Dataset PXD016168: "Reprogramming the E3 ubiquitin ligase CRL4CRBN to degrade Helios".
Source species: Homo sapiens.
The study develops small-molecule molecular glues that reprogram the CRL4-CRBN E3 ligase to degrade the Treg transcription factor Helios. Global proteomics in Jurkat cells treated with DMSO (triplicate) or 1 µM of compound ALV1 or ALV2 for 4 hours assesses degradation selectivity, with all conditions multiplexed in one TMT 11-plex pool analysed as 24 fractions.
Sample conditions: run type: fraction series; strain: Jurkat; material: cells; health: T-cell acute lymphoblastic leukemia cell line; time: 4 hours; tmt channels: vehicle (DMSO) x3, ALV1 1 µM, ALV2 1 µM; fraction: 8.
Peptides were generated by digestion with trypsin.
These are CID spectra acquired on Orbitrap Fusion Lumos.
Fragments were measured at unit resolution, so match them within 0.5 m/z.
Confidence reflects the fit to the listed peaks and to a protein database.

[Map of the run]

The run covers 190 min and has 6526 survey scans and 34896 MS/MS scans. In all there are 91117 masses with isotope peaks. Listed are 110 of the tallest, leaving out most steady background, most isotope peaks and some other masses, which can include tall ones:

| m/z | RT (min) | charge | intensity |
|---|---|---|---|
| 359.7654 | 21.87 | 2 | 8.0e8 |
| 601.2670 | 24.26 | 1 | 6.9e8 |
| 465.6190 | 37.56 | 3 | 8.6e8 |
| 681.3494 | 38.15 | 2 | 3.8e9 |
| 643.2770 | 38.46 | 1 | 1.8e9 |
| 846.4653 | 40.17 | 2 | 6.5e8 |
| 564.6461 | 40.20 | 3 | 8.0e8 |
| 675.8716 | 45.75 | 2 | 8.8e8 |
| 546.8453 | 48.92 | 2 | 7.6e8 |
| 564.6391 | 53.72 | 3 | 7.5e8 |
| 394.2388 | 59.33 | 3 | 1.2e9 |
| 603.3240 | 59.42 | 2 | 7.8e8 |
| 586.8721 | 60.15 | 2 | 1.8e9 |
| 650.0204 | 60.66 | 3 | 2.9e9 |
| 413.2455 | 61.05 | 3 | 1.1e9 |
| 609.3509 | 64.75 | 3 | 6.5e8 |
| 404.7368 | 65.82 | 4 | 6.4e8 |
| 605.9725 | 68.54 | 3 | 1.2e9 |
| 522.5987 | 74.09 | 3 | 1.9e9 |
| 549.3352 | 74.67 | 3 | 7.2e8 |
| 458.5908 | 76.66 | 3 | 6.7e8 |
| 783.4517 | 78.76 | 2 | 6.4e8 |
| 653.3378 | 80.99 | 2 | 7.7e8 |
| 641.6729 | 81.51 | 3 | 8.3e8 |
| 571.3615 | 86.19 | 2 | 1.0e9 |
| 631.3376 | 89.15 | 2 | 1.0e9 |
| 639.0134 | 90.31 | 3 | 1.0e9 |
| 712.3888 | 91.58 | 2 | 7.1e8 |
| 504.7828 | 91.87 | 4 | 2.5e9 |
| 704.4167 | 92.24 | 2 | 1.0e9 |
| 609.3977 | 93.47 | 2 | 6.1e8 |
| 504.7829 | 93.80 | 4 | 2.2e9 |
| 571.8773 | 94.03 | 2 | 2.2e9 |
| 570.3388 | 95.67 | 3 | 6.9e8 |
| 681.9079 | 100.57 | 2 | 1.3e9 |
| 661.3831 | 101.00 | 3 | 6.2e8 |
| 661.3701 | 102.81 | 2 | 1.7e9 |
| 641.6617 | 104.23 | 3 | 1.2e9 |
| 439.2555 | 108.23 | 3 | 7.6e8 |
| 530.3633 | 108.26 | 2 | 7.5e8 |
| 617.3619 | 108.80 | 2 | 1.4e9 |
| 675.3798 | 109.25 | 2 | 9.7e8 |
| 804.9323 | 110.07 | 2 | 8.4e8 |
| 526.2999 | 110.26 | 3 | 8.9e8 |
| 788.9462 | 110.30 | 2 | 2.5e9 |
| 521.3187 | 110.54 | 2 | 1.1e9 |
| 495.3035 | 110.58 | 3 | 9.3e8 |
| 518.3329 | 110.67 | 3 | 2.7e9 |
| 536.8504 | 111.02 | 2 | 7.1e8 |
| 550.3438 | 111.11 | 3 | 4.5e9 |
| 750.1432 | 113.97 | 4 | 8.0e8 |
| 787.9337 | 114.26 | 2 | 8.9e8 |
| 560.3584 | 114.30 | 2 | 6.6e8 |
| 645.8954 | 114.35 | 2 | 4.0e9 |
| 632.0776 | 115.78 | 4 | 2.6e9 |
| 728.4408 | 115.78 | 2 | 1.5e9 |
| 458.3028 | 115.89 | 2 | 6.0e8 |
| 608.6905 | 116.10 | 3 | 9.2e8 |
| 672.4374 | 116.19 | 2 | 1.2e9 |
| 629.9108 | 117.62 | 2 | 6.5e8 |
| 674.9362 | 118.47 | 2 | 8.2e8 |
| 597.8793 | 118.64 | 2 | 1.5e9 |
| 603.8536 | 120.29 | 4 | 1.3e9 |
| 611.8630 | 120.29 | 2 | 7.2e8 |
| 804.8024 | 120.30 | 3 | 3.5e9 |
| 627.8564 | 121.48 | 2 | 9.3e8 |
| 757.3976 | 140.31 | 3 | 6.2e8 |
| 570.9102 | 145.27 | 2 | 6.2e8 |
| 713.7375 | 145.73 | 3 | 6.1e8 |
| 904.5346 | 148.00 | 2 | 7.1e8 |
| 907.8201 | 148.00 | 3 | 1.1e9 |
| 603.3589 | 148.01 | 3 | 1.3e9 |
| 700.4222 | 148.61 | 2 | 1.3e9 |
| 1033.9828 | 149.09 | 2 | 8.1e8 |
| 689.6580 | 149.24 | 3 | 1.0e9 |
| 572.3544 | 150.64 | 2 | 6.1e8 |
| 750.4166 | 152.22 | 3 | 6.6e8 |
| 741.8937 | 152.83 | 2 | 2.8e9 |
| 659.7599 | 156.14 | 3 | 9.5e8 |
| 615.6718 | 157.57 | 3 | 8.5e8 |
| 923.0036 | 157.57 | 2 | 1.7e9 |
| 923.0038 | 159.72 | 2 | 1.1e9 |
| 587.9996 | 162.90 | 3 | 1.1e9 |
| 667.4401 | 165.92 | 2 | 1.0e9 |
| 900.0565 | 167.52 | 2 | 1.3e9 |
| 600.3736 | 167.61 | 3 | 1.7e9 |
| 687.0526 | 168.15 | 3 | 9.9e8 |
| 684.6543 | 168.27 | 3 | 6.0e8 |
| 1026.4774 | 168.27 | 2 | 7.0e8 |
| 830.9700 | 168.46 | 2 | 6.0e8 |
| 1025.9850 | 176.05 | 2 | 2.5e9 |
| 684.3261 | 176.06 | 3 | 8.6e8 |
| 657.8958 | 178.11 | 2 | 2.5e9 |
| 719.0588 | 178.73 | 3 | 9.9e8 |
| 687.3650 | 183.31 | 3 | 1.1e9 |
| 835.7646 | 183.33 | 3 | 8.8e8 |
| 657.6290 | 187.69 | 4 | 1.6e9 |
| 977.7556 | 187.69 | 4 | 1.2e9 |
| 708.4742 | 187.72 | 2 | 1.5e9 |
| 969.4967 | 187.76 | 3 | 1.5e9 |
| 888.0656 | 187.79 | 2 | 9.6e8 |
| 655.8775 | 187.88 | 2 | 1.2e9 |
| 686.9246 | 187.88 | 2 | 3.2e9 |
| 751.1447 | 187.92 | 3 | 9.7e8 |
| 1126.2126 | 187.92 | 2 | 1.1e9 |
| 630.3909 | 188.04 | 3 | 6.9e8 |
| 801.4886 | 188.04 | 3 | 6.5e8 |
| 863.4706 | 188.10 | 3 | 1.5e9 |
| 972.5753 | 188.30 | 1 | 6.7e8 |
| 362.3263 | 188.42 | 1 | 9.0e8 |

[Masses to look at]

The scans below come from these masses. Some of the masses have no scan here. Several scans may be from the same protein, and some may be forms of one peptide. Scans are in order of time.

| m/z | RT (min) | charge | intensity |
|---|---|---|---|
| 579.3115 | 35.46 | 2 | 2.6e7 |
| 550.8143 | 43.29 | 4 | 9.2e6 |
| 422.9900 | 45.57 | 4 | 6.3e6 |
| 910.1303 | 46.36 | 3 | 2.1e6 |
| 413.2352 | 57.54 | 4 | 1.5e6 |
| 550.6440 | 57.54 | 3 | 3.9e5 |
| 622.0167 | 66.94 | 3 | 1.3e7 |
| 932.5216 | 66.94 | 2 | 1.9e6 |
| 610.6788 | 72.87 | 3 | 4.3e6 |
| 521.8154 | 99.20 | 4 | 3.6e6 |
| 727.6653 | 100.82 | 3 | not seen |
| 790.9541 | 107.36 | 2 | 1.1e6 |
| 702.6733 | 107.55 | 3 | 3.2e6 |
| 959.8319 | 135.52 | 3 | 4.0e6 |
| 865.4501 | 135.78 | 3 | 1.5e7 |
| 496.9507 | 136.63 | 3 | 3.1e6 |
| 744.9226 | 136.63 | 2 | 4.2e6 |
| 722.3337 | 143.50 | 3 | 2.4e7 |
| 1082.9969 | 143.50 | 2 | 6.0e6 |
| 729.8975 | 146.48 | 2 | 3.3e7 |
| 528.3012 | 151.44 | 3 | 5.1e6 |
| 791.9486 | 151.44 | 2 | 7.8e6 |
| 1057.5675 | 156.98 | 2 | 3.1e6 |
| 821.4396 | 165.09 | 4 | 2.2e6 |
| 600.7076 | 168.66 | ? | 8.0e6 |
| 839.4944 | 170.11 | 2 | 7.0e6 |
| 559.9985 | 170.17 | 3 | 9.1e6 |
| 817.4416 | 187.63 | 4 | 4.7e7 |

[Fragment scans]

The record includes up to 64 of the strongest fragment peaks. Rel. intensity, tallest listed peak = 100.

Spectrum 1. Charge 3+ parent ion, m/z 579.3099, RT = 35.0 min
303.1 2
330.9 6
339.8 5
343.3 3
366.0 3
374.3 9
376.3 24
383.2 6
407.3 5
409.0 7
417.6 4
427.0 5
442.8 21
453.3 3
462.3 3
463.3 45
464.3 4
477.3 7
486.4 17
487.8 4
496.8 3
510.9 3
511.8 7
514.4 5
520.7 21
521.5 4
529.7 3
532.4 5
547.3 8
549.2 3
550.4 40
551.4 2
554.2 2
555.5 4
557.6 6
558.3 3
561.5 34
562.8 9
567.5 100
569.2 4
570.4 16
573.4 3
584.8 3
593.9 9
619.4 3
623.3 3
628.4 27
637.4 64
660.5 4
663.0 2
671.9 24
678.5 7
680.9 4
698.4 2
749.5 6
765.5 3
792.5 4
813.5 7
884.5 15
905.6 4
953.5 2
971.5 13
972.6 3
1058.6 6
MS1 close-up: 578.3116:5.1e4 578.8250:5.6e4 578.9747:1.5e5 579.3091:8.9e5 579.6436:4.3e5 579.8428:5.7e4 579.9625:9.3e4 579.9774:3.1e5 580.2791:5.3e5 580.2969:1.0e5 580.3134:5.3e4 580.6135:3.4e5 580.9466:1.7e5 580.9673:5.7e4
Best hit: (tmt)-LPEEDASSQSSK(tmt)
Confidence: 99%
Peak assignments:
ion	m/z
y1 +K(tmt)	376.3
y2 +S	463.3
y3 +S	550.4
y4 +Q	678.5
y5 +S	765.5
y6^2 +S	427.0
y7^2 +A	462.3
b1 +(tmt)-L	343.3
b4 +PEE	698.4
b5 +D	813.5
b6 +A	884.5
b6^2	442.8
b7 +S	971.5
b7^2	486.4
b8 +S	1058.6
b9^2 +Q	593.9
b10^2 +S	637.4
y3-H2O	532.4
y4-H2O	660.5
y7-H2O	905.6
b7-H2O	953.5
b8-H2O^2	520.7
b10-H2O^2	628.4
b11-H2O^2	671.9
y2 13C	464.3
b7 13C	972.6

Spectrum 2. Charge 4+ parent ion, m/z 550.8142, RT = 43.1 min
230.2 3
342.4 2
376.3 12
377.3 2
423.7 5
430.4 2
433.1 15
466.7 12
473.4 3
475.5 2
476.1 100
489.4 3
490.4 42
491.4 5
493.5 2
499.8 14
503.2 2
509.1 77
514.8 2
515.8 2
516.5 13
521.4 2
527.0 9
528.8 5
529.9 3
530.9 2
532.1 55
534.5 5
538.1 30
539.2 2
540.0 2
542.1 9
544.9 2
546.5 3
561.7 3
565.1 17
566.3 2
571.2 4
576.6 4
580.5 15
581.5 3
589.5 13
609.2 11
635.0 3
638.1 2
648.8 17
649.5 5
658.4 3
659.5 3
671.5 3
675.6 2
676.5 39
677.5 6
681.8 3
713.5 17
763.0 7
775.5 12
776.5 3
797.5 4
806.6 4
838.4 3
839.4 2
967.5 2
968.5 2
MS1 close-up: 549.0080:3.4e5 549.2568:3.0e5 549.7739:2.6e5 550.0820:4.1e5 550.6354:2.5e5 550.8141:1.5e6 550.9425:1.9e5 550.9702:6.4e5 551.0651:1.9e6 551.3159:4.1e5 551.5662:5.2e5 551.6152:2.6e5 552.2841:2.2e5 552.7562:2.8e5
Best hit: (tmt)-K(tmt)WEEQHEVSVNK(tmt)
Confidence: 99%
Peak assignments:
ion	m/z
y1 +K(tmt)	376.3
y2 +N	490.4
y3 +V	589.5
y4 +S	676.5
y5 +V	775.5
b4^2	516.5
b5^2 +Q	580.5
b6^2 +H	648.8
b6^3	433.1
b7^2 +E	713.5
b7^3	476.1
b8^2 +V	763.0
b8^3	509.1
b9^2 +S	806.6
b9^3	538.1
b11^3 +VN	609.2
y2-NH3	473.4
y4-H2O	658.4
y1 13C	377.3
y2 13C	491.4
y4 13C	677.5
y5 13C	776.5

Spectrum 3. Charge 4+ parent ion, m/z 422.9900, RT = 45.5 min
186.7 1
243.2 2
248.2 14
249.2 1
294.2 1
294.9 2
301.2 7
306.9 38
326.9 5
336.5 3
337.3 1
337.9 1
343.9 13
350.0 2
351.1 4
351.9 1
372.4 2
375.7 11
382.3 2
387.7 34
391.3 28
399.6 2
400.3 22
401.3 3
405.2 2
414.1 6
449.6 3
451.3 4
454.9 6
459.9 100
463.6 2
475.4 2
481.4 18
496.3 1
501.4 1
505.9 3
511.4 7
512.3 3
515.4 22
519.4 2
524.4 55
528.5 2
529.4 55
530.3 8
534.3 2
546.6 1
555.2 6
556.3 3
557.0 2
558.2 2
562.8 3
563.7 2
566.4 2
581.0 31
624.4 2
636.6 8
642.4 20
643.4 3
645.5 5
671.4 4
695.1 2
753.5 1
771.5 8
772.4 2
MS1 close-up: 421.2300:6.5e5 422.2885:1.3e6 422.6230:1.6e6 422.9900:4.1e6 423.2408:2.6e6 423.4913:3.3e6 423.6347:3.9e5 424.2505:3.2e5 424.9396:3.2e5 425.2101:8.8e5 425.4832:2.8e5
Best hit: none found

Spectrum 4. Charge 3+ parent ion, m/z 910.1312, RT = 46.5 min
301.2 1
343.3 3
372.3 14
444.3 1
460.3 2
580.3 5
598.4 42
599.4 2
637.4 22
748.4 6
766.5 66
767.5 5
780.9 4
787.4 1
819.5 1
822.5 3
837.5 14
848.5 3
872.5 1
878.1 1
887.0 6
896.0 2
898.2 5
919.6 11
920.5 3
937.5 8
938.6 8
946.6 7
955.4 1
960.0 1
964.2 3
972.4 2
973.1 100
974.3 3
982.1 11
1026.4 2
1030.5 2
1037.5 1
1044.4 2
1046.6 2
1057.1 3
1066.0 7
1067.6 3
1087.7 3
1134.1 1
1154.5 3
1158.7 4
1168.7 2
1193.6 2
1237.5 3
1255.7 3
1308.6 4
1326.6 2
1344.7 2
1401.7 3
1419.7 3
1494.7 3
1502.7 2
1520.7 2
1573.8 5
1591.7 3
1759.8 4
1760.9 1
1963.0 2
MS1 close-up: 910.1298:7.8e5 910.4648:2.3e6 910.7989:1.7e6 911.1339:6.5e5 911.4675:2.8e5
Best hit: (tmt)-AAPPAPNAPAAGEDTTETAPAPGTPAR
Confidence: 99%
Peak assignments:
ion	m/z
y3 +PAR	343.3
y4 +T	444.3
y6 +PG	598.4
y8 +PA	766.5
y9 +A	837.5
y10 +T	938.6
y11 +E	1067.6
y12 +T	1168.7
b1 +(tmt)-A	301.2
b2 +A	372.3
b5 +PPA	637.4
b8 +PNA	919.6
b10 +PA	1087.7
b11 +A	1158.7
b13 +GE	1344.7
b15^2 +DT	780.9
b17^2 +TE	896.0
b18^2 +T	946.6
b19 +A	1963.0
b19^2	982.1
b20^2 +P	1030.5
b21^2 +A	1066.0
b24^2 +PGT	1193.6
b16-H2O^2	822.5
b17-H2O^2	887.0
b18-H2O^2	937.5
b19-H2O^2	973.1
b21-H2O^2	1057.1
y6 13C	599.4
y8 13C	767.5

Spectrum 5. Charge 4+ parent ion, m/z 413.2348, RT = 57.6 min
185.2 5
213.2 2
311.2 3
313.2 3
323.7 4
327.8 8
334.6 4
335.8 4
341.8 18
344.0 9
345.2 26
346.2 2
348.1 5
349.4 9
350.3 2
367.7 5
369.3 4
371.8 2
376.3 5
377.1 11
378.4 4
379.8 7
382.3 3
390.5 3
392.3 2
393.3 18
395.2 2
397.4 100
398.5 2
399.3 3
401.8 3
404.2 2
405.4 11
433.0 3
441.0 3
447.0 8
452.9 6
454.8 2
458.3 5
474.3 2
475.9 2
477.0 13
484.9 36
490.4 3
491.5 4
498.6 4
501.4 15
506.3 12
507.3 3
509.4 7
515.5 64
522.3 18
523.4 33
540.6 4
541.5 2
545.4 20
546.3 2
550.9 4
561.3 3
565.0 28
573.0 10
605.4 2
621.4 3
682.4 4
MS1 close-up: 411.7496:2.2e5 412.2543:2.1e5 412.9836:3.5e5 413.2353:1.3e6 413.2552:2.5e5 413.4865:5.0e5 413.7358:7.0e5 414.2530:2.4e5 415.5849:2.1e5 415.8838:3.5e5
Best hit: (tmt)-MLAHPLHVISM(ox)R
Confidence: 85%
Also possible: (tmt)-M(ox)LAHPLHVISMR (10%)
The doubt is over which residue is modified.
Peak assignments, taking the likeliest candidate:
ion	m/z
y4	522.3
y8^2	484.9
y10^3 +AH	393.3
b2 +(tmt)-ML	474.3
b3 +A	545.4
b4 +H	682.4
b4^2	341.8
b7^2 +PLH	515.5
b7^3	344.0
b8^2 +V	565.0
b8^3	377.1
b7-H2O^2	506.3
b3 13C	546.3

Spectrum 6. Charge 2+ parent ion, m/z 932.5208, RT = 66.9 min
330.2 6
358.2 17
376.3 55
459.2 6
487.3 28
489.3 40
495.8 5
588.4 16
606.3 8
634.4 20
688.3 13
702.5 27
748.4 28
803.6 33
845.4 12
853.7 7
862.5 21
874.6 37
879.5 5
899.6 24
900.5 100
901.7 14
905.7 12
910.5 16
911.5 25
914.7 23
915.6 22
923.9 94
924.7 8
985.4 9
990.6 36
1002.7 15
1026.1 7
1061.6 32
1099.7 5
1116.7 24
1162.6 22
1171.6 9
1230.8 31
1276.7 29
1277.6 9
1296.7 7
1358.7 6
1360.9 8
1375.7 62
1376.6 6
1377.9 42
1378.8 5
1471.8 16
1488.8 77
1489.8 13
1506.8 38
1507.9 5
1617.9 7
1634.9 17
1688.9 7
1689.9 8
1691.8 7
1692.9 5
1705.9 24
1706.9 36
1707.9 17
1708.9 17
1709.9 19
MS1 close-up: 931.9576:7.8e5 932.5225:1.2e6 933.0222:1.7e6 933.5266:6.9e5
Best hit: (tmt)-QEFNNQATNVIK(tmt)
Confidence: 99%
Peak assignments:
ion	m/z
y1 +K(tmt)	376.3
y2 +I	489.3
y3 +V	588.4
y4 +N	702.5
y5 +T	803.6
y6 +A	874.6
y7 +Q	1002.7
y8 +N	1116.7
y9 +N	1230.8
y10 +F	1377.9
y11 +E	1506.8
b1 +(tmt)-Q	358.2
b2 +E	487.3
b3 +F	634.4
b4 +N	748.4
b5 +N	862.5
b6 +Q	990.6
b7 +A	1061.6
b8 +T	1162.6
b9 +N	1276.7
b10 +V	1375.7
b11 +I	1488.8
y8-NH3	1099.7
y10-NH3	1360.9
b5-NH3	845.4
b10-NH3	1358.7
b11-NH3	1471.8
a1	330.2
a2	459.2
a3	606.3
precursor-H2O^2	923.9
b9 13C	1277.6
b10 13C	1376.6
y10 13C	1378.8
b11 13C	1489.8
y11 13C	1507.9

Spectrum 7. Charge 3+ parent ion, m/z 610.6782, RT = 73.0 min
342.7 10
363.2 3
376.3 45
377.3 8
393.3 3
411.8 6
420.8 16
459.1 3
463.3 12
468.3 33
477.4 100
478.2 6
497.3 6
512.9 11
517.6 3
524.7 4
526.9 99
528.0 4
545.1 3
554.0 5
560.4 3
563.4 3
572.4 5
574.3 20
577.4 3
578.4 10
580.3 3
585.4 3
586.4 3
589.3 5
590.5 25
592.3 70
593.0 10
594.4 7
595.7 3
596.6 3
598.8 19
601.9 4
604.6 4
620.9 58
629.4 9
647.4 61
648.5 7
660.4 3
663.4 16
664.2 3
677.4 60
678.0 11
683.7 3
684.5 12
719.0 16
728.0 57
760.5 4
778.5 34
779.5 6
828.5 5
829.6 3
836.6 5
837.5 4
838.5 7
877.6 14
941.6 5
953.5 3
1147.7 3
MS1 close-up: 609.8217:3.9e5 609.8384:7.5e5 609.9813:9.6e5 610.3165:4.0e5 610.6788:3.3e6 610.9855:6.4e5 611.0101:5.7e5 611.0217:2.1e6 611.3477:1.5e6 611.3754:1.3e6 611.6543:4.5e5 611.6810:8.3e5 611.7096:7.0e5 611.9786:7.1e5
Best hit: (tmt)-EQHESIVMGLTK(tmt)
Confidence: 99%
Peak assignments:
ion	m/z
y1 +K(tmt)	376.3
y2 +T	477.4
y3 +L	590.5
y4 +G	647.4
y5 +M	778.5
y6 +V	877.6
b5^2	420.8
b6 +I	953.5
b7^2 +V	526.9
b8^2 +M	592.3
b9^2 +G	620.9
b10^2 +L	677.4
b11^2 +T	728.0
y3-H2O	572.4
y4-H2O	629.4
y5-H2O	760.5
y10-H2O^2	663.4
b6-H2O^2	468.3
b11-H2O^2	719.0
y2 13C	478.2
y4 13C	648.5
y5 13C	779.5

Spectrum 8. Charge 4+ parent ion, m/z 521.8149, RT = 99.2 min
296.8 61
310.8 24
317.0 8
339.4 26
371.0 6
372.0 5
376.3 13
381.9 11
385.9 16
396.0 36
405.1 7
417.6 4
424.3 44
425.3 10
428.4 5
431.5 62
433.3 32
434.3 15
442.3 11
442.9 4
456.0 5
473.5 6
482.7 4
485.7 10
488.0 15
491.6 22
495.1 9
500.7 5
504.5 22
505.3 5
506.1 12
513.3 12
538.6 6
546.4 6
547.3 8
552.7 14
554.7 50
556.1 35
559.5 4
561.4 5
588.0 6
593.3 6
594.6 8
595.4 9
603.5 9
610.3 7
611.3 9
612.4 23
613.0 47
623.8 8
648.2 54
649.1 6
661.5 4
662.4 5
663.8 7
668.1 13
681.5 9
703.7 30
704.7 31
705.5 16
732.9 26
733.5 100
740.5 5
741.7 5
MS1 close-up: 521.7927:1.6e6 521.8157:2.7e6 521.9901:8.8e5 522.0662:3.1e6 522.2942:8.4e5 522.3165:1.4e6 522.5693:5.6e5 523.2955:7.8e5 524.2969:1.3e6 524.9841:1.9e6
Best hit: (tmt)-GHPVGLALEAAVHVQK(tmt)
Confidence: 99%
Peak assignments:
ion	m/z
y1 +K(tmt)	376.3
y2 +Q	504.5
y4 +HV	740.5
y7^2 +AAV	491.6
y8^2 +E	556.1
y9^2 +L	612.4
y10^2 +A	648.2
y11^2 +L	704.7
y14^3 +PVG	554.7
b2 +(tmt)-GH	424.3
b4^2 +PV	310.8
b5^2 +G	339.4
b6^2 +L	396.0
b7^2 +A	431.5
b8^2 +L	488.0
b9^2 +E	552.7
b10^2 +A	588.0
y3 or y9-H2O^2	603.5
b2 13C	425.3
y2 13C	505.3

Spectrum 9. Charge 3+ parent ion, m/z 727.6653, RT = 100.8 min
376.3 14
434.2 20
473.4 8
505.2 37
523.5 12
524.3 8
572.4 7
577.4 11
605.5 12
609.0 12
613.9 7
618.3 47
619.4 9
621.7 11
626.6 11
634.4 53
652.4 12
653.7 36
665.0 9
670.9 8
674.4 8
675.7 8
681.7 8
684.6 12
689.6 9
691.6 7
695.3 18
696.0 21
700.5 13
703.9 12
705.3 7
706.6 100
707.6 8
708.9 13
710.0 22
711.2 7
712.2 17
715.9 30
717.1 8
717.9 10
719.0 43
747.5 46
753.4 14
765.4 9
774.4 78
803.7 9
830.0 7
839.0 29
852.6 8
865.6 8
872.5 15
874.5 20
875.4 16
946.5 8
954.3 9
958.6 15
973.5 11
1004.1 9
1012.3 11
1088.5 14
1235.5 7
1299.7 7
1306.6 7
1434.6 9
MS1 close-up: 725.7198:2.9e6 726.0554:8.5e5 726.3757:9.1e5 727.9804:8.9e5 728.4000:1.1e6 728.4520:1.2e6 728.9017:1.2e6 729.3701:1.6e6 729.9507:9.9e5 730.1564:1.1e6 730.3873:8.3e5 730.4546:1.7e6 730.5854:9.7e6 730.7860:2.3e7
Best hit: (tmt)-PWDDETDM(ox)AQLEAC(cam)VR
Confidence: 99%
Peak assignments:
ion	m/z
y3 +C(cam)VR	434.2
y4 +A	505.2
y5 +E	634.4
y6 +L	747.5
y7 +Q	875.4
y8 +A	946.5
b5	872.5
b6 +T	973.5
b7 +D	1088.5
b8 +M(ox)	1235.5
b8^2	618.3
b9 +A	1306.6
b9^2	653.7
b10 +Q	1434.6
b10^2	717.9
b11^2 +L	774.4
b12^2 +E	839.0
b13^2 +A	874.5
b14^2 +C(cam)	954.3
b15^2 +V	1004.1
b10-H2O^2	708.9
b11-H2O^2	765.4
b12-H2O^2	830.0
b13-H2O^2	865.6

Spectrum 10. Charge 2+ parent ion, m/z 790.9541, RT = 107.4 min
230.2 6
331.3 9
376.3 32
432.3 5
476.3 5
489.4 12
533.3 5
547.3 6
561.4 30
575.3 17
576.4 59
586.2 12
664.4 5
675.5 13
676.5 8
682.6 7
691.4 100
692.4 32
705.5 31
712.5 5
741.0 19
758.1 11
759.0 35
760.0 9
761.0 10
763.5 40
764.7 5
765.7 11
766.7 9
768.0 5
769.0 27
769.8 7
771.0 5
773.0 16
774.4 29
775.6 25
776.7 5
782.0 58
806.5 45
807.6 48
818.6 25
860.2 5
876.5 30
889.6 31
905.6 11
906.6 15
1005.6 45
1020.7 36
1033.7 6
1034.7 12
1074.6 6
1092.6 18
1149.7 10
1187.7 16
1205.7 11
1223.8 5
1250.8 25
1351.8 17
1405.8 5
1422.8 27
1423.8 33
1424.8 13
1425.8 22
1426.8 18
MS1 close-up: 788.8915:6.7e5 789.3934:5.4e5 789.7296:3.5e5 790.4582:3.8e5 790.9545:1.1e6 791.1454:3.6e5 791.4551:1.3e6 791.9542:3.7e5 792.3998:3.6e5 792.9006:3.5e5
Best hit: (tmt)-TTEMALESLK(tmt)
Confidence: 99%
Peak assignments:
ion	m/z
y1 +K(tmt)	376.3
y2 +L	489.4
y3 +S	576.4
y4 +E	705.5
y5 +L	818.6
y6 +A	889.6
y7 +M	1020.7
y8 +E	1149.7
y8^2	575.3
y9 +T	1250.8
b1 +(tmt)-T	331.3
b2 +T	432.3
b3 +E	561.4
b5 +MA	763.5
b6 +L	876.5
b7 +E	1005.6
b8 +S	1092.6
b9 +L	1205.7
b8-H2O	1074.6
b9-H2O	1187.7
a3	533.3
a4	664.4
precursor-H2O^2	782.0
b5 13C	764.7

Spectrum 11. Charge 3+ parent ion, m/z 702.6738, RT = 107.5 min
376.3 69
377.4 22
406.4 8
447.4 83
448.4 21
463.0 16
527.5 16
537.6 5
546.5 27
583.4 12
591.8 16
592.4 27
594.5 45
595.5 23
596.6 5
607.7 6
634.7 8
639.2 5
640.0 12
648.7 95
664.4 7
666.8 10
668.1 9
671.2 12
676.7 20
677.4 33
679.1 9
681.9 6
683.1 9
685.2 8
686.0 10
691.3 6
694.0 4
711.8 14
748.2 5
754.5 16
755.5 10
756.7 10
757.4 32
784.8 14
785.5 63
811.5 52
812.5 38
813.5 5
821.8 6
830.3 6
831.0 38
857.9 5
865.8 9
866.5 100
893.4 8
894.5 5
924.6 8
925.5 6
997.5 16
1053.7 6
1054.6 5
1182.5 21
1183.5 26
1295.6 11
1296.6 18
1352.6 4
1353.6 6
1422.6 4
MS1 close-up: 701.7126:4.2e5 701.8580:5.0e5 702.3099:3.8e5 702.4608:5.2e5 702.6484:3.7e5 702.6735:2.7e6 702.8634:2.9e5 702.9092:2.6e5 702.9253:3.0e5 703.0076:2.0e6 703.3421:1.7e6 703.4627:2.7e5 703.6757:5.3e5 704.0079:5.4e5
Best hit: (tmt)-ASFENN(deam)C(cam)EIGC(cam)FAK(tmt)
Confidence: 50%
Also possible: (tmt)-ASFEN(deam)NC(cam)EIGC(cam)FAK(tmt) (50%)
The doubt is over which residue is modified.
Peak assignments, taking the likeliest candidate:
ion	m/z
y1 +K(tmt)	376.3
y2 +A	447.4
y3 +F	594.5
y4 +C(cam)	754.5
y5 +G	811.5
y5^2	406.4
y6 +I	924.6
y6^2	463.0
y7 +E	1053.7
b4	664.4
b6 +NN(deam)	893.4
b8 +C(cam)E	1182.5
b8^2	591.8
b9 +I	1295.6
b9^2	648.7
b10 +G	1352.6
b10^2	676.7
b12^2 +C(cam)F	830.3
b13^2 +A	865.8
b10-H2O^2	668.1
y7^2 or b7^2	527.5
y1 13C	377.4
y2 13C	448.4
y3 13C	595.5
y4 13C	755.5

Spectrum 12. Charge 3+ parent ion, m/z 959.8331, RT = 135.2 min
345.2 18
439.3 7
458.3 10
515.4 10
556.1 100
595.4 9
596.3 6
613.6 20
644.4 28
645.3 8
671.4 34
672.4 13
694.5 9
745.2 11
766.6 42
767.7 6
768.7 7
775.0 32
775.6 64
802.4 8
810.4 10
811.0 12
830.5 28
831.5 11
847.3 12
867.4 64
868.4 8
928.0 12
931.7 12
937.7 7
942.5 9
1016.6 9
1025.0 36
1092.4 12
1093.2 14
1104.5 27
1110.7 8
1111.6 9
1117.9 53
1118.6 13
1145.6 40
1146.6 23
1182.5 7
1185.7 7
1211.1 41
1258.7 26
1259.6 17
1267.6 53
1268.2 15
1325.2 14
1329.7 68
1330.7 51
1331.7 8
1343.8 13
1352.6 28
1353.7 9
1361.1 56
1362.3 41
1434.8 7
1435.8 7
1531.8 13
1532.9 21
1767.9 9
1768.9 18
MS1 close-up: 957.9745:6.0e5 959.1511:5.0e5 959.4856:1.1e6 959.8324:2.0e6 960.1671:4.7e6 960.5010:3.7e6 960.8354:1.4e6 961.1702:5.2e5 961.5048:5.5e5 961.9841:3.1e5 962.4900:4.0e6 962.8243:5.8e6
Best hit: (tmt)-DLGEGEEGELAPPEDLLGRPQALSR
Confidence: 99%
Peak assignments:
ion	m/z
y6	671.4
y10	1110.7
y10^2	556.1
y11^2 +D	613.6
y14^2 +PPE	775.0
y16^2 +LA	867.4
y17^2 +E	931.7
y19^2 +EG	1025.0
y21^2 +GE	1117.9
y22^2 +E	1182.5
y24^2 +LG	1267.6
b1 +(tmt)-D	345.2
b2 +L	458.3
b3 +G	515.4
b4 +E	644.4
b6 +GE	830.5
b8 +EG	1016.6
b9 +E	1145.6
b10 +L	1258.7
b11 +A	1329.7
b15	1767.9
b19^2	1104.5
b24^2	1352.6
y13-NH3	1434.8
y14-NH3	1531.8
a6	802.4
b4 13C	645.3
y6 13C	672.4
b6 13C	831.5
b9 13C	1146.6
b10 13C	1259.6
b11 13C	1330.7

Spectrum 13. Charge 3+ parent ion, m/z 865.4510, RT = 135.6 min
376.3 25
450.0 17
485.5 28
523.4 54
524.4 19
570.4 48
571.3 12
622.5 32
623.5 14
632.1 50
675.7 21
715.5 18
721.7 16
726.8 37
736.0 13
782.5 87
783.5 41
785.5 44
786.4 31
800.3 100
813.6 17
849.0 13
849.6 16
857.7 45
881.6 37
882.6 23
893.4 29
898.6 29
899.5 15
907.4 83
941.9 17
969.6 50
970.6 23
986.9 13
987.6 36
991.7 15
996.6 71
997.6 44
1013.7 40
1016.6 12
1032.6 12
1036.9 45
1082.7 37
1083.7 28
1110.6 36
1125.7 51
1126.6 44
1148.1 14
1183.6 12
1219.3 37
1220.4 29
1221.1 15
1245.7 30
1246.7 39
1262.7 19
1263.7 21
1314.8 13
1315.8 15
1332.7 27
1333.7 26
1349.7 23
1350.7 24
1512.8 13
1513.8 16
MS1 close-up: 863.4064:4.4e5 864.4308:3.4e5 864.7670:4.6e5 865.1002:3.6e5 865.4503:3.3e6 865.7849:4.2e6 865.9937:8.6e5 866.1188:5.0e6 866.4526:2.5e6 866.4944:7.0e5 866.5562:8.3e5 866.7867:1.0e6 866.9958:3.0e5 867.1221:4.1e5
Best hit: (tmt)-AGPDSAGIALYSHEDVC(cam)VFK(tmt)
Confidence: 99%
Peak assignments:
ion	m/z
y1 +K(tmt)	376.3
y2 +F	523.4
y3 +V	622.5
y4 +C(cam)	782.5
y5 +V	881.6
y6 +D	996.6
y7 +E	1125.7
y8 +H	1262.7
y8^2	632.1
y9 +S	1349.7
y10 +Y	1512.8
y11^2 +L	813.6
b4	570.4
b7 +SAG	785.5
b8 +I	898.6
b8^2	450.0
b9^2 +A	485.5
b10 +L	1082.7
b11 +Y	1245.7
b14^2 +SHE	800.3
b15^2 +D	857.7
b16^2 +V	907.4
b17^2 +C(cam)	986.9
b18^2 +V	1036.9
b12-H2O	1314.8
y9^2 or y16^3	675.7
b9 or y15^2	969.6
b12 or y9-NH3	1332.7
y2 13C	524.4
b4 13C	571.3
y4 13C	783.5
y5 13C	882.6
b8 13C	899.5
y6 13C	997.6
b10 13C	1083.7
y7 13C	1126.6
y9 13C	1350.7

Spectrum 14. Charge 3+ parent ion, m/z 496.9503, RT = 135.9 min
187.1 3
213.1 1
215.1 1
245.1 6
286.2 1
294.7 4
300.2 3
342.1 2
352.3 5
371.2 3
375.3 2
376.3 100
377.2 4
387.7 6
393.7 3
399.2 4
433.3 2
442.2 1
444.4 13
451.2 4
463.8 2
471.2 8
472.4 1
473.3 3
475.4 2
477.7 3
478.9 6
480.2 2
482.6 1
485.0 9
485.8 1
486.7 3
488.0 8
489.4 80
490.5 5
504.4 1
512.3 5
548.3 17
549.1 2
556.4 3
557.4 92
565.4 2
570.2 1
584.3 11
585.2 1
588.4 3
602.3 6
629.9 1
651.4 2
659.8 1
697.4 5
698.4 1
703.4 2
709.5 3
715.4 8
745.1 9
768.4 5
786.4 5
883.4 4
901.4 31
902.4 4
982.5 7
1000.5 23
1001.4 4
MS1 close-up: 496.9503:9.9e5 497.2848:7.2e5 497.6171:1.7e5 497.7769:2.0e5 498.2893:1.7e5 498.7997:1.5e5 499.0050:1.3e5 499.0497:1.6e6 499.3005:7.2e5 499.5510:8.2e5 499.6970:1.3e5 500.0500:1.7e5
Best hit: ETEEILADVLK(tmt)
Confidence: 99%
Peak assignments:
ion	m/z
y1 +K(tmt)	376.3
y2 +L	489.4
y3 +V	588.4
y3^2	294.7
y4^2 +D	352.3
y5^2 +A	387.7
y6^2 +L	444.4
b5	602.3
b6 +L	715.4
b7 +A	786.4
b7^2	393.7
b8 +D	901.4
b8^2	451.2
b9 +V	1000.5
b10^2 +L	557.4
b4-H2O	471.2
b5-H2O	584.3
b6-H2O	697.4
b7-H2O	768.4
b8-H2O	883.4
b9-H2O	982.5
b10-H2O^2	548.3
y1 13C	377.2
b4-H2O 13C	472.4
y2 13C	490.5
b5-H2O 13C	585.2
b6-H2O 13C	698.4
b8 13C	902.4
b9 13C	1001.4

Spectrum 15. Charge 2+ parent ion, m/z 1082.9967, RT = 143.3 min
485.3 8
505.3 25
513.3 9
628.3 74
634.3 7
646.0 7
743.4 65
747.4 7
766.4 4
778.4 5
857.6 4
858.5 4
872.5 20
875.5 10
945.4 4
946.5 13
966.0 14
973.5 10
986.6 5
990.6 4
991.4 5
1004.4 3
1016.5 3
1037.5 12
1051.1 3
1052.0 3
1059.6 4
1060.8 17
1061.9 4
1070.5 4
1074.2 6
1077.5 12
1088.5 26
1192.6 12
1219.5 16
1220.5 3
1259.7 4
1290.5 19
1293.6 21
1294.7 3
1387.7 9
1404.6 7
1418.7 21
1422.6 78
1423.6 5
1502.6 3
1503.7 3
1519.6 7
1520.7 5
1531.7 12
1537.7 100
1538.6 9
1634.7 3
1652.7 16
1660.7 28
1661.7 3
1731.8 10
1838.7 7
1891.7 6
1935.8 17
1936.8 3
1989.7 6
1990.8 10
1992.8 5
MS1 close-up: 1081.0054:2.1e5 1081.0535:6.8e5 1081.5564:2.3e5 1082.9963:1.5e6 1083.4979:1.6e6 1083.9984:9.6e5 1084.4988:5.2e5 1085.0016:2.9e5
Against scan 9, this peptide measures about 16.00 Da lighter. The peaks in common include scan 9's b5, b6, b7, y4, y5, y6, y7 and y8. Moved by the same mass: scan 9's b8 to 1219.5, b9 to 1290.5, b10 to 1418.7.
Best hit: (tmt)-PWDDETDMAQLEAC(cam)VR
Confidence: 99%
Peak assignments:
ion	m/z
y4	505.3
y5 +E	634.3
y6 +L	747.4
y7 +Q	875.5
y8 +A	946.5
y9 +M	1077.5
y10 +D	1192.6
y11 +T	1293.6
y12 +E	1422.6
y13 +D	1537.7
y14 +D	1652.7
y15 +W	1838.7
b2 +(tmt)-PW	513.3
b3 +D	628.3
b4 +D	743.4
b5 +E	872.5
b6 +T	973.5
b7 +D	1088.5
b8 +M	1219.5
b9 +A	1290.5
b10 +Q	1418.7
b11 +L	1531.7
b12 +E	1660.7
b13 +A	1731.8
b14 +C(cam)	1891.7
b15 +V	1990.8
y7-NH3	858.5
y9-H2O	1059.6
y12-H2O	1404.6
y13-H2O	1519.6
y14-H2O	1634.7
b7-H2O	1070.5
a2	485.3
a6	945.4
precursor-H2O^2	1074.2
b8 13C	1220.5
y11 13C	1294.7
y12 13C	1423.6
y13 13C	1538.6
b12 13C	1661.7

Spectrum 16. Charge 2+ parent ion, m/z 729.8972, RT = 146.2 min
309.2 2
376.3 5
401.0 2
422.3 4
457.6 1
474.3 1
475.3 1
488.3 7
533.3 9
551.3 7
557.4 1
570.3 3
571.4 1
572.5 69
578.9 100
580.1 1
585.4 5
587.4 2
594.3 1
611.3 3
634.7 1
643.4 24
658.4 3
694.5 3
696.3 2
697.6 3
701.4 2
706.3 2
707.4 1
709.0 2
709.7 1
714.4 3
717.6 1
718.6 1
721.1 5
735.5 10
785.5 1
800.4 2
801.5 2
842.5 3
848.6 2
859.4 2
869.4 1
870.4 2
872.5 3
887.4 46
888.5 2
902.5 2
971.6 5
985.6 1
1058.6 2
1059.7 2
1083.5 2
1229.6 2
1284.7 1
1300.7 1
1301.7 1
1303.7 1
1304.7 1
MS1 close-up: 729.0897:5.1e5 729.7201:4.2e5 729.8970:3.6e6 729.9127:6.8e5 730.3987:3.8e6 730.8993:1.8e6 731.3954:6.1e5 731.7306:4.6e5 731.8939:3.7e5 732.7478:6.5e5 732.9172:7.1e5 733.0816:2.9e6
Best hit: (ac)-MEPPNLYPVK(tmt)
Confidence: 99%
Peak assignments:
ion	m/z
y1 +K(tmt)	376.3
y3 +PV	572.5
y4 +Y	735.5
y5 +L	848.6
y8^2 +PPN	578.9
y9^2 +E	643.4
b5	611.3
b7 +LY	887.4
b9 +PV	1083.5
b6-H2O	706.3
b7-NH3	870.4
a6	696.3
precursor-H2O^2	721.1
b7 13C	888.5

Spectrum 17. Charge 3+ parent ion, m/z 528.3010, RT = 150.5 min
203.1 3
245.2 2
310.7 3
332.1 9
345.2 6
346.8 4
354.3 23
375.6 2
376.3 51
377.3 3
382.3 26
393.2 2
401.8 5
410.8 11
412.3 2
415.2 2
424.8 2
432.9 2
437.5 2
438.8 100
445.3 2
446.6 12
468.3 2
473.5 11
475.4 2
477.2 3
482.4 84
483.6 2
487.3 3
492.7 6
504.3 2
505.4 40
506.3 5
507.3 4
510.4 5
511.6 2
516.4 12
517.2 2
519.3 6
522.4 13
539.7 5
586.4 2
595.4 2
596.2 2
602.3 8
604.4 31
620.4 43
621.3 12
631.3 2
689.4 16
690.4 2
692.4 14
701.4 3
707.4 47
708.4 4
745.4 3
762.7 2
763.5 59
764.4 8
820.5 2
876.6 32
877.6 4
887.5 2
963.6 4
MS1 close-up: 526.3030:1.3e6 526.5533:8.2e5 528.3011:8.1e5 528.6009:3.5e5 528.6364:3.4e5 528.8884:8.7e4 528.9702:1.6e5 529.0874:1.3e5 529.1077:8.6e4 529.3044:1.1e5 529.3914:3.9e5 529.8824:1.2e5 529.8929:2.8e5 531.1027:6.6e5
Best hit: (tmt)-PFFAAISDEK(tmt)
Confidence: 99%
Peak assignments:
ion	m/z
y1 +K(tmt)	376.3
y2 +E	505.4
y3 +D	620.4
y3^2	310.7
y4 +S	707.4
y4^2	354.3
y5 +I	820.5
y5^2	410.8
y6^2 +A	446.6
b4	692.4
b5 +A	763.5
b5^2	382.3
b6 +I	876.6
b6^2	438.8
b7 +S	963.6
b9^2 +DE	604.4
y2-H2O	487.3
y3-H2O	602.3
y4-H2O	689.4
b9-H2O^2	595.4
b7-H2O^2 or y7-NH3^2	473.5
precursor-H2O^3	522.4
y1 13C	377.3
y2 13C	506.3
y4-H2O 13C	690.4
y4 13C	708.4
b5 13C	764.4
b6 13C	877.6

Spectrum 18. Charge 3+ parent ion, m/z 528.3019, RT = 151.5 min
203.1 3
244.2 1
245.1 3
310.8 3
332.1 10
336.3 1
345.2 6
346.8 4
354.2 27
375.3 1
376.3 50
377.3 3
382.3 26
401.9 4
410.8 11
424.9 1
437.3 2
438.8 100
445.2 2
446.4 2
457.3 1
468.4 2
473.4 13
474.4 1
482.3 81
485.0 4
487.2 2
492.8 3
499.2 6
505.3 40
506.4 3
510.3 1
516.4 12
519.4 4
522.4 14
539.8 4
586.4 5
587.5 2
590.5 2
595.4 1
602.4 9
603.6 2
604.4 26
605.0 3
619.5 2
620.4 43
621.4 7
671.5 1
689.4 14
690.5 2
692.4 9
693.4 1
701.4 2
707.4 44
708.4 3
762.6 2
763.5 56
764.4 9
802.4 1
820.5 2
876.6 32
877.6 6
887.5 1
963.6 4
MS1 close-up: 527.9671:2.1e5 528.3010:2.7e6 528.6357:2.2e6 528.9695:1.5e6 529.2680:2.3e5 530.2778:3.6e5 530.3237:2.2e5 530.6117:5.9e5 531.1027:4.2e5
The same precursor as scan 17. The peaks in common include that scan's y1, y2, y3, y3^2, y4, y4^2, y5 and y5^2.
Best hit: (tmt)-PFFAAISDEK(tmt)
Confidence: 99%
Peak assignments:
ion	m/z
y1 +K(tmt)	376.3
y2 +E	505.3
y3 +D	620.4
y3^2	310.8
y4 +S	707.4
y4^2	354.2
y5 +I	820.5
y5^2	410.8
b4	692.4
b5 +A	763.5
b5^2	382.3
b6 +I	876.6
b6^2	438.8
b7 +S	963.6
b8^2 +D	539.8
b9^2 +E	604.4
y3-H2O	602.4
y4-H2O	689.4
y5-H2O^2	401.9
y6-H2O^2	437.3
precursor-H2O^3	522.4
y1 13C	377.3
y2 13C	506.4
y4-H2O 13C	690.5
b4 13C	693.4
y4 13C	708.4
b5 13C	764.4
b6 13C	877.6

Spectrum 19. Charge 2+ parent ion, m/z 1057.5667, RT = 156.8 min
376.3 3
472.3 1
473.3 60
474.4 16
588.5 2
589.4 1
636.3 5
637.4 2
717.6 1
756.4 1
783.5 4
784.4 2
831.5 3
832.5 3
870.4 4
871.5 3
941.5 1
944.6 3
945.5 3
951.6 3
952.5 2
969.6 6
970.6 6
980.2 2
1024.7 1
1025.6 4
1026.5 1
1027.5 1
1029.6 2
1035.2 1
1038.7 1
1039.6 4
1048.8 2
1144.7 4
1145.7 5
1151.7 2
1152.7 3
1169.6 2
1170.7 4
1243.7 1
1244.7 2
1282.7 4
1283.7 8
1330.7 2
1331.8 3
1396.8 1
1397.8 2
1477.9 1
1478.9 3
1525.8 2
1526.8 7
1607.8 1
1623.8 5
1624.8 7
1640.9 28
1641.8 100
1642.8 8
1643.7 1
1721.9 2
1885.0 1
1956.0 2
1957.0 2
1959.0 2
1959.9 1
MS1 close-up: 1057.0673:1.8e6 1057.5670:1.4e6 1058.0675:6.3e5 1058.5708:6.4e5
Best hit: (tmt)-YNEFSVSLLNEDPK(tmt) as its M+1 isotope
Confidence: 80%
Also possible: (tmt)-YNEFSVSLLN(deam)EDPK(tmt) (20%)
Deamidation and a 13C precursor both add about 1 Da.
Peak assignments, taking the likeliest candidate:
ion	m/z
y1 +K(tmt)	376.3
y2 +P	473.3
y3 +D	588.5
y5 +NE	831.5
y6 +L	944.6
y8 +SL	1144.7
y10 +SV	1330.7
b3 +(tmt)-YNE	636.3
b4 +F	783.5
b5 +S	870.4
b6 +V	969.6
b9 +SLL	1282.7
b10 +N	1396.8
b11 +E	1525.8
b12 +D	1640.9
b6-H2O	951.6
b8-H2O	1151.7
b8-NH3	1152.7
b12-NH3	1623.8
y2 13C	474.4
b3 13C	637.4
b4 13C	784.4

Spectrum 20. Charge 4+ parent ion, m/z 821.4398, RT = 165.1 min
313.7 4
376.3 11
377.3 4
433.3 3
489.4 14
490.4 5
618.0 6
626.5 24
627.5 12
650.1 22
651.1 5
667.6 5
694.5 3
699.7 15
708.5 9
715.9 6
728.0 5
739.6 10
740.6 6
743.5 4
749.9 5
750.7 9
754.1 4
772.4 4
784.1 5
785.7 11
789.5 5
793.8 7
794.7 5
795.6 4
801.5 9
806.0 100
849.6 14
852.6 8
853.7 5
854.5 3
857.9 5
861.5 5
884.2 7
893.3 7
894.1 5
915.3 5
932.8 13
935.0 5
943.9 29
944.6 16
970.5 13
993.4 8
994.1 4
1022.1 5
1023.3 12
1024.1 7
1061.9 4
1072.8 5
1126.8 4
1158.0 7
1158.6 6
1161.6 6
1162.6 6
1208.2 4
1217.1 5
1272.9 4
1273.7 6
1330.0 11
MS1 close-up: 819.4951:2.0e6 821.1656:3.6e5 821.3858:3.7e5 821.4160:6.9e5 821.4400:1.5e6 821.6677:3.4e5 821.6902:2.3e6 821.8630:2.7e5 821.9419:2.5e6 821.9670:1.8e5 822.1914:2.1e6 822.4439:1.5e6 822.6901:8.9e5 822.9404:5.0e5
Best hit: (tmt)-M(ox)QWQNVEHVGDQSPYVTSVILHIK(tmt)
Confidence: 99%
Peak assignments:
ion	m/z
y1 +K(tmt)	376.3
y2 +I	489.4
y3 +H	626.5
y3^2	313.7
y4 +L	739.6
y5 +I	852.6
y12^2	793.8
y15^2 +GDQ	943.9
y17^3 +HV	708.5
b7	1161.6
b8^2 +H	650.1
b9^2 +V	699.7
b10^2 +G	728.0
b11^2 +D	785.7
b12^2 +Q	849.6
b15^2 +SPY	1023.3
b4-H2O	801.5
y2 13C	490.4
y3 13C	627.5
y4 13C	740.6
y5 13C	853.7

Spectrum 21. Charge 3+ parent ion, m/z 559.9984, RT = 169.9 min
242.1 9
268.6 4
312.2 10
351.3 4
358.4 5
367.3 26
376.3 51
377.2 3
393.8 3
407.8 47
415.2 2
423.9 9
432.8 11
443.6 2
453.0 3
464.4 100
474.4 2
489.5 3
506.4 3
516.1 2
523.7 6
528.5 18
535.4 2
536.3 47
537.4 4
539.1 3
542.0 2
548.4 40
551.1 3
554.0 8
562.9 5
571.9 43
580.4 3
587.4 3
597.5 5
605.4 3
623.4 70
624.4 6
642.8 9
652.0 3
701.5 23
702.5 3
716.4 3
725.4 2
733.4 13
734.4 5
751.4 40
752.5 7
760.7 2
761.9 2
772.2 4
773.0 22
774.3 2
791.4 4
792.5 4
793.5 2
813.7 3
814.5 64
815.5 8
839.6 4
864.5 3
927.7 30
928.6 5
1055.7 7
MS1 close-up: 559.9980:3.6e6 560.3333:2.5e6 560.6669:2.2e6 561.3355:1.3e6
Best hit: (tmt)-IMINILQSC(cam)K(tmt)
Confidence: 99%
Peak assignments:
ion	m/z
y1 +K(tmt)	376.3
y2 +C(cam)	536.3
y3 +S	623.4
y3^2	312.2
y4 +Q	751.4
y5 +L	864.5
y5^2	432.8
y6^2 +I	489.5
b2 +(tmt)-IM	474.4
b3 +I	587.4
b4 +N	701.5
b5 +I	814.5
b5^2	407.8
b6 +L	927.7
b6^2	464.4
b7 +Q	1055.7
b7^2	528.5
b8^2 +S	571.9
b9^2 +C(cam)	652.0
y3-H2O	605.4
y4-H2O	733.4
y5-H2O^2	423.9
b9-H2O^2	642.8
y1 13C	377.2
y2 13C	537.4
y3 13C	624.4
b4 13C	702.5
y4 13C	752.5
b5 13C	815.5
b6 13C	928.6

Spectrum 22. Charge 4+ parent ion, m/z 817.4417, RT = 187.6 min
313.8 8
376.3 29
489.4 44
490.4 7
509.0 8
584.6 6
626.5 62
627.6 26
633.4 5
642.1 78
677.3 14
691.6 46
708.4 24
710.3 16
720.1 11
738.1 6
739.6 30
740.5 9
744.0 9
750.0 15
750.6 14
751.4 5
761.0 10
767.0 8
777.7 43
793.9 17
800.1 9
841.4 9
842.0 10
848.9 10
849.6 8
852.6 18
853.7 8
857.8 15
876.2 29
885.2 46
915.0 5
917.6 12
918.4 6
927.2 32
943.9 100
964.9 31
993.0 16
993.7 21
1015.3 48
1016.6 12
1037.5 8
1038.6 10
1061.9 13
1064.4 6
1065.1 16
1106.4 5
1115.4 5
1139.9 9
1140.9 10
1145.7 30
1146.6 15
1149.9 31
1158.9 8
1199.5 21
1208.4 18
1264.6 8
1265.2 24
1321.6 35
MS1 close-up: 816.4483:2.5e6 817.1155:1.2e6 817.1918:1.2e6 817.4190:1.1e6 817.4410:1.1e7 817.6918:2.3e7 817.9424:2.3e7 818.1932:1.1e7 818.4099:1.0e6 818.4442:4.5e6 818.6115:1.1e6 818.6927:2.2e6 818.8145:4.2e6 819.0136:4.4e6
Against scan 20, this peptide measures about 15.99 Da lighter. Shared peaks include that scan's y2, y3, y3^2, y4, y5, y12^2, y15^2 and y17^3. Shifted by that mass, divided by the ion's charge: that scan's b7 to 1145.7, b8^2 to 642.1, b9^2 to 691.6, b10^2 to 720.1, b11^2 to 777.7.
Best hit: (tmt)-MQWQNVEHVGDQSPYVTSVILHIK(tmt)
Confidence: 99%
Peak assignments:
ion	m/z
y1 +K(tmt)	376.3
y2 +I	489.4
y3 +H	626.5
y3^2	313.8
y4 +L	739.6
y5 +I	852.6
y8 +TSV	1139.9
y11^2 +PYV	750.0
y12^2 +S	793.9
y13^2 +Q	857.8
y14^2 +D	915.0
y15^2 +G	943.9
y16^2 +V	993.0
y17^2 +H	1061.9
y17^3	708.4
b5	917.6
b6^2 +V	509.0
b7 +E	1145.7
b8^2 +H	642.1
b9^2 +V	691.6
b10^2 +G	720.1
b11^2 +D	777.7
b12^2 +Q	841.4
b13^2 +S	885.2
b15^2 +PY	1015.3
b16^2 +V	1064.4
b17^2 +T	1115.4
b18^2 +S	1158.9
b19^2 +V	1208.4
b21^2 +IL	1321.6
b23^3 +HI	964.9
y22^3 or b22^3	927.2
y2 13C	490.4
y3 13C	627.6
y4 13C	740.5
y5 13C	853.7
b5 13C	918.4
b7 13C	1146.6

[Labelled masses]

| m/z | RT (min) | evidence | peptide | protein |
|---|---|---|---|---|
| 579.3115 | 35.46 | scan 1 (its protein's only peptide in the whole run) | (tmt)-LPEEDASSQSSK(tmt) | HELB (rests on one peptide) |
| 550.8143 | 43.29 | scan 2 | (tmt)-K(tmt)WEEQHEVSVNK(tmt) | CEP152 |
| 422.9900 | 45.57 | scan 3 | unassigned | - |
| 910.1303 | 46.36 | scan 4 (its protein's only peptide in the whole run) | (tmt)-AAPPAPNAPAAGEDTTETAPAPGTPAR | GAS2L1 (rests on one peptide) |
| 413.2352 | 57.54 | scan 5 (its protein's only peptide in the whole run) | (tmt)-MLAHPLHVISM(ox)R (site uncertain) | MTCH1 (rests on one peptide) |
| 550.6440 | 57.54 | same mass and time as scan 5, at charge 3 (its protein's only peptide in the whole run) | (tmt)-MLAHPLHVISM(ox)R (site uncertain) | MTCH1 (rests on one peptide) |
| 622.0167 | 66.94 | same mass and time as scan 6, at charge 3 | (tmt)-QEFNNQATNVIK(tmt) | CEP152 |
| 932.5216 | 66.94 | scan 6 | (tmt)-QEFNNQATNVIK(tmt) | CEP152 |
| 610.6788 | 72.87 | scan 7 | (tmt)-EQHESIVMGLTK(tmt) | CEP152 |
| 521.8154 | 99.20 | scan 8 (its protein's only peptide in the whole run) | (tmt)-GHPVGLALEAAVHVQK(tmt) | TRIM14 (rests on one peptide) |
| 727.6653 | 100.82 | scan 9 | (tmt)-PWDDETDM(ox)AQLEAC(cam)VR | EEF1D |
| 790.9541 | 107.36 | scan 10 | (tmt)-TTEMALESLK(tmt) | CEP152 |
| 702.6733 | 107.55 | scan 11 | (tmt)-ASFENN(deam)C(cam)EIGC(cam)FAK(tmt) (site uncertain) | EIF6 |
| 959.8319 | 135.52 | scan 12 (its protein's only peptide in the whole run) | (tmt)-DLGEGEEGELAPPEDLLGRPQALSR | RETREG2 (rests on one peptide) |
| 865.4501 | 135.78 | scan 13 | (tmt)-AGPDSAGIALYSHEDVC(cam)VFK(tmt) | CARM1 |
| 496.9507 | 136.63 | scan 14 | ETEEILADVLK(tmt) | EIF6 |
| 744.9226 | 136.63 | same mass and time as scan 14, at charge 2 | ETEEILADVLK(tmt) | EIF6 |
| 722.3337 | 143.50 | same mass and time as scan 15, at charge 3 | (tmt)-PWDDETDMAQLEAC(cam)VR | EEF1D |
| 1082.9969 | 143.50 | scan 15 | (tmt)-PWDDETDMAQLEAC(cam)VR | EEF1D |
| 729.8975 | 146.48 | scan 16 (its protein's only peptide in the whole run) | (ac)-MEPPNLYPVK(tmt) | DESI1 (rests on one peptide) |
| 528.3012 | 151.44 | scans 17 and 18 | (tmt)-PFFAAISDEK(tmt) | HEATR1 |
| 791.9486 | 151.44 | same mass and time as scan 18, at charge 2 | (tmt)-PFFAAISDEK(tmt) | HEATR1 |
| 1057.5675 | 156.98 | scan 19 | (tmt)-YNEFSVSLLNEDPK(tmt) as its M+1 isotope (uncertain) | HEATR1 |
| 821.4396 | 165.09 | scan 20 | (tmt)-M(ox)QWQNVEHVGDQSPYVTSVILHIK(tmt) | VPS53 |
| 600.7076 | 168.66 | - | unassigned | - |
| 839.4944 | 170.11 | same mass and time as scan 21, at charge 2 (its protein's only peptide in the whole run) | (tmt)-IMINILQSC(cam)K(tmt) | FASTKD2 (rests on one peptide) |
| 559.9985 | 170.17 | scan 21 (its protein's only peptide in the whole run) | (tmt)-IMINILQSC(cam)K(tmt) | FASTKD2 (rests on one peptide) |
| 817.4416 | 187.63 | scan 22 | (tmt)-MQWQNVEHVGDQSPYVTSVILHIK(tmt) | VPS53 |

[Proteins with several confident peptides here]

- Scans 2, 6, 7 and 10: 4 peptides of Centrosomal protein of 152 kDa (CEP152, O94986). These scans cover residues 159-170, 331-340, 357-368 and 886-897 of its 1710 residues.
- Scans 11 and 14: 2 peptides of Eukaryotic translation initiation factor 6 (EIF6, P56537). These scans cover residues 5-18 and 124-134 of its 245 residues.
- Scans 17, 18 and 19: 2 peptides of HEAT repeat-containing protein 1 (HEATR1, Q9H583). These scans cover residues 1067-1080 and 1113-1122 of its 2144 residues.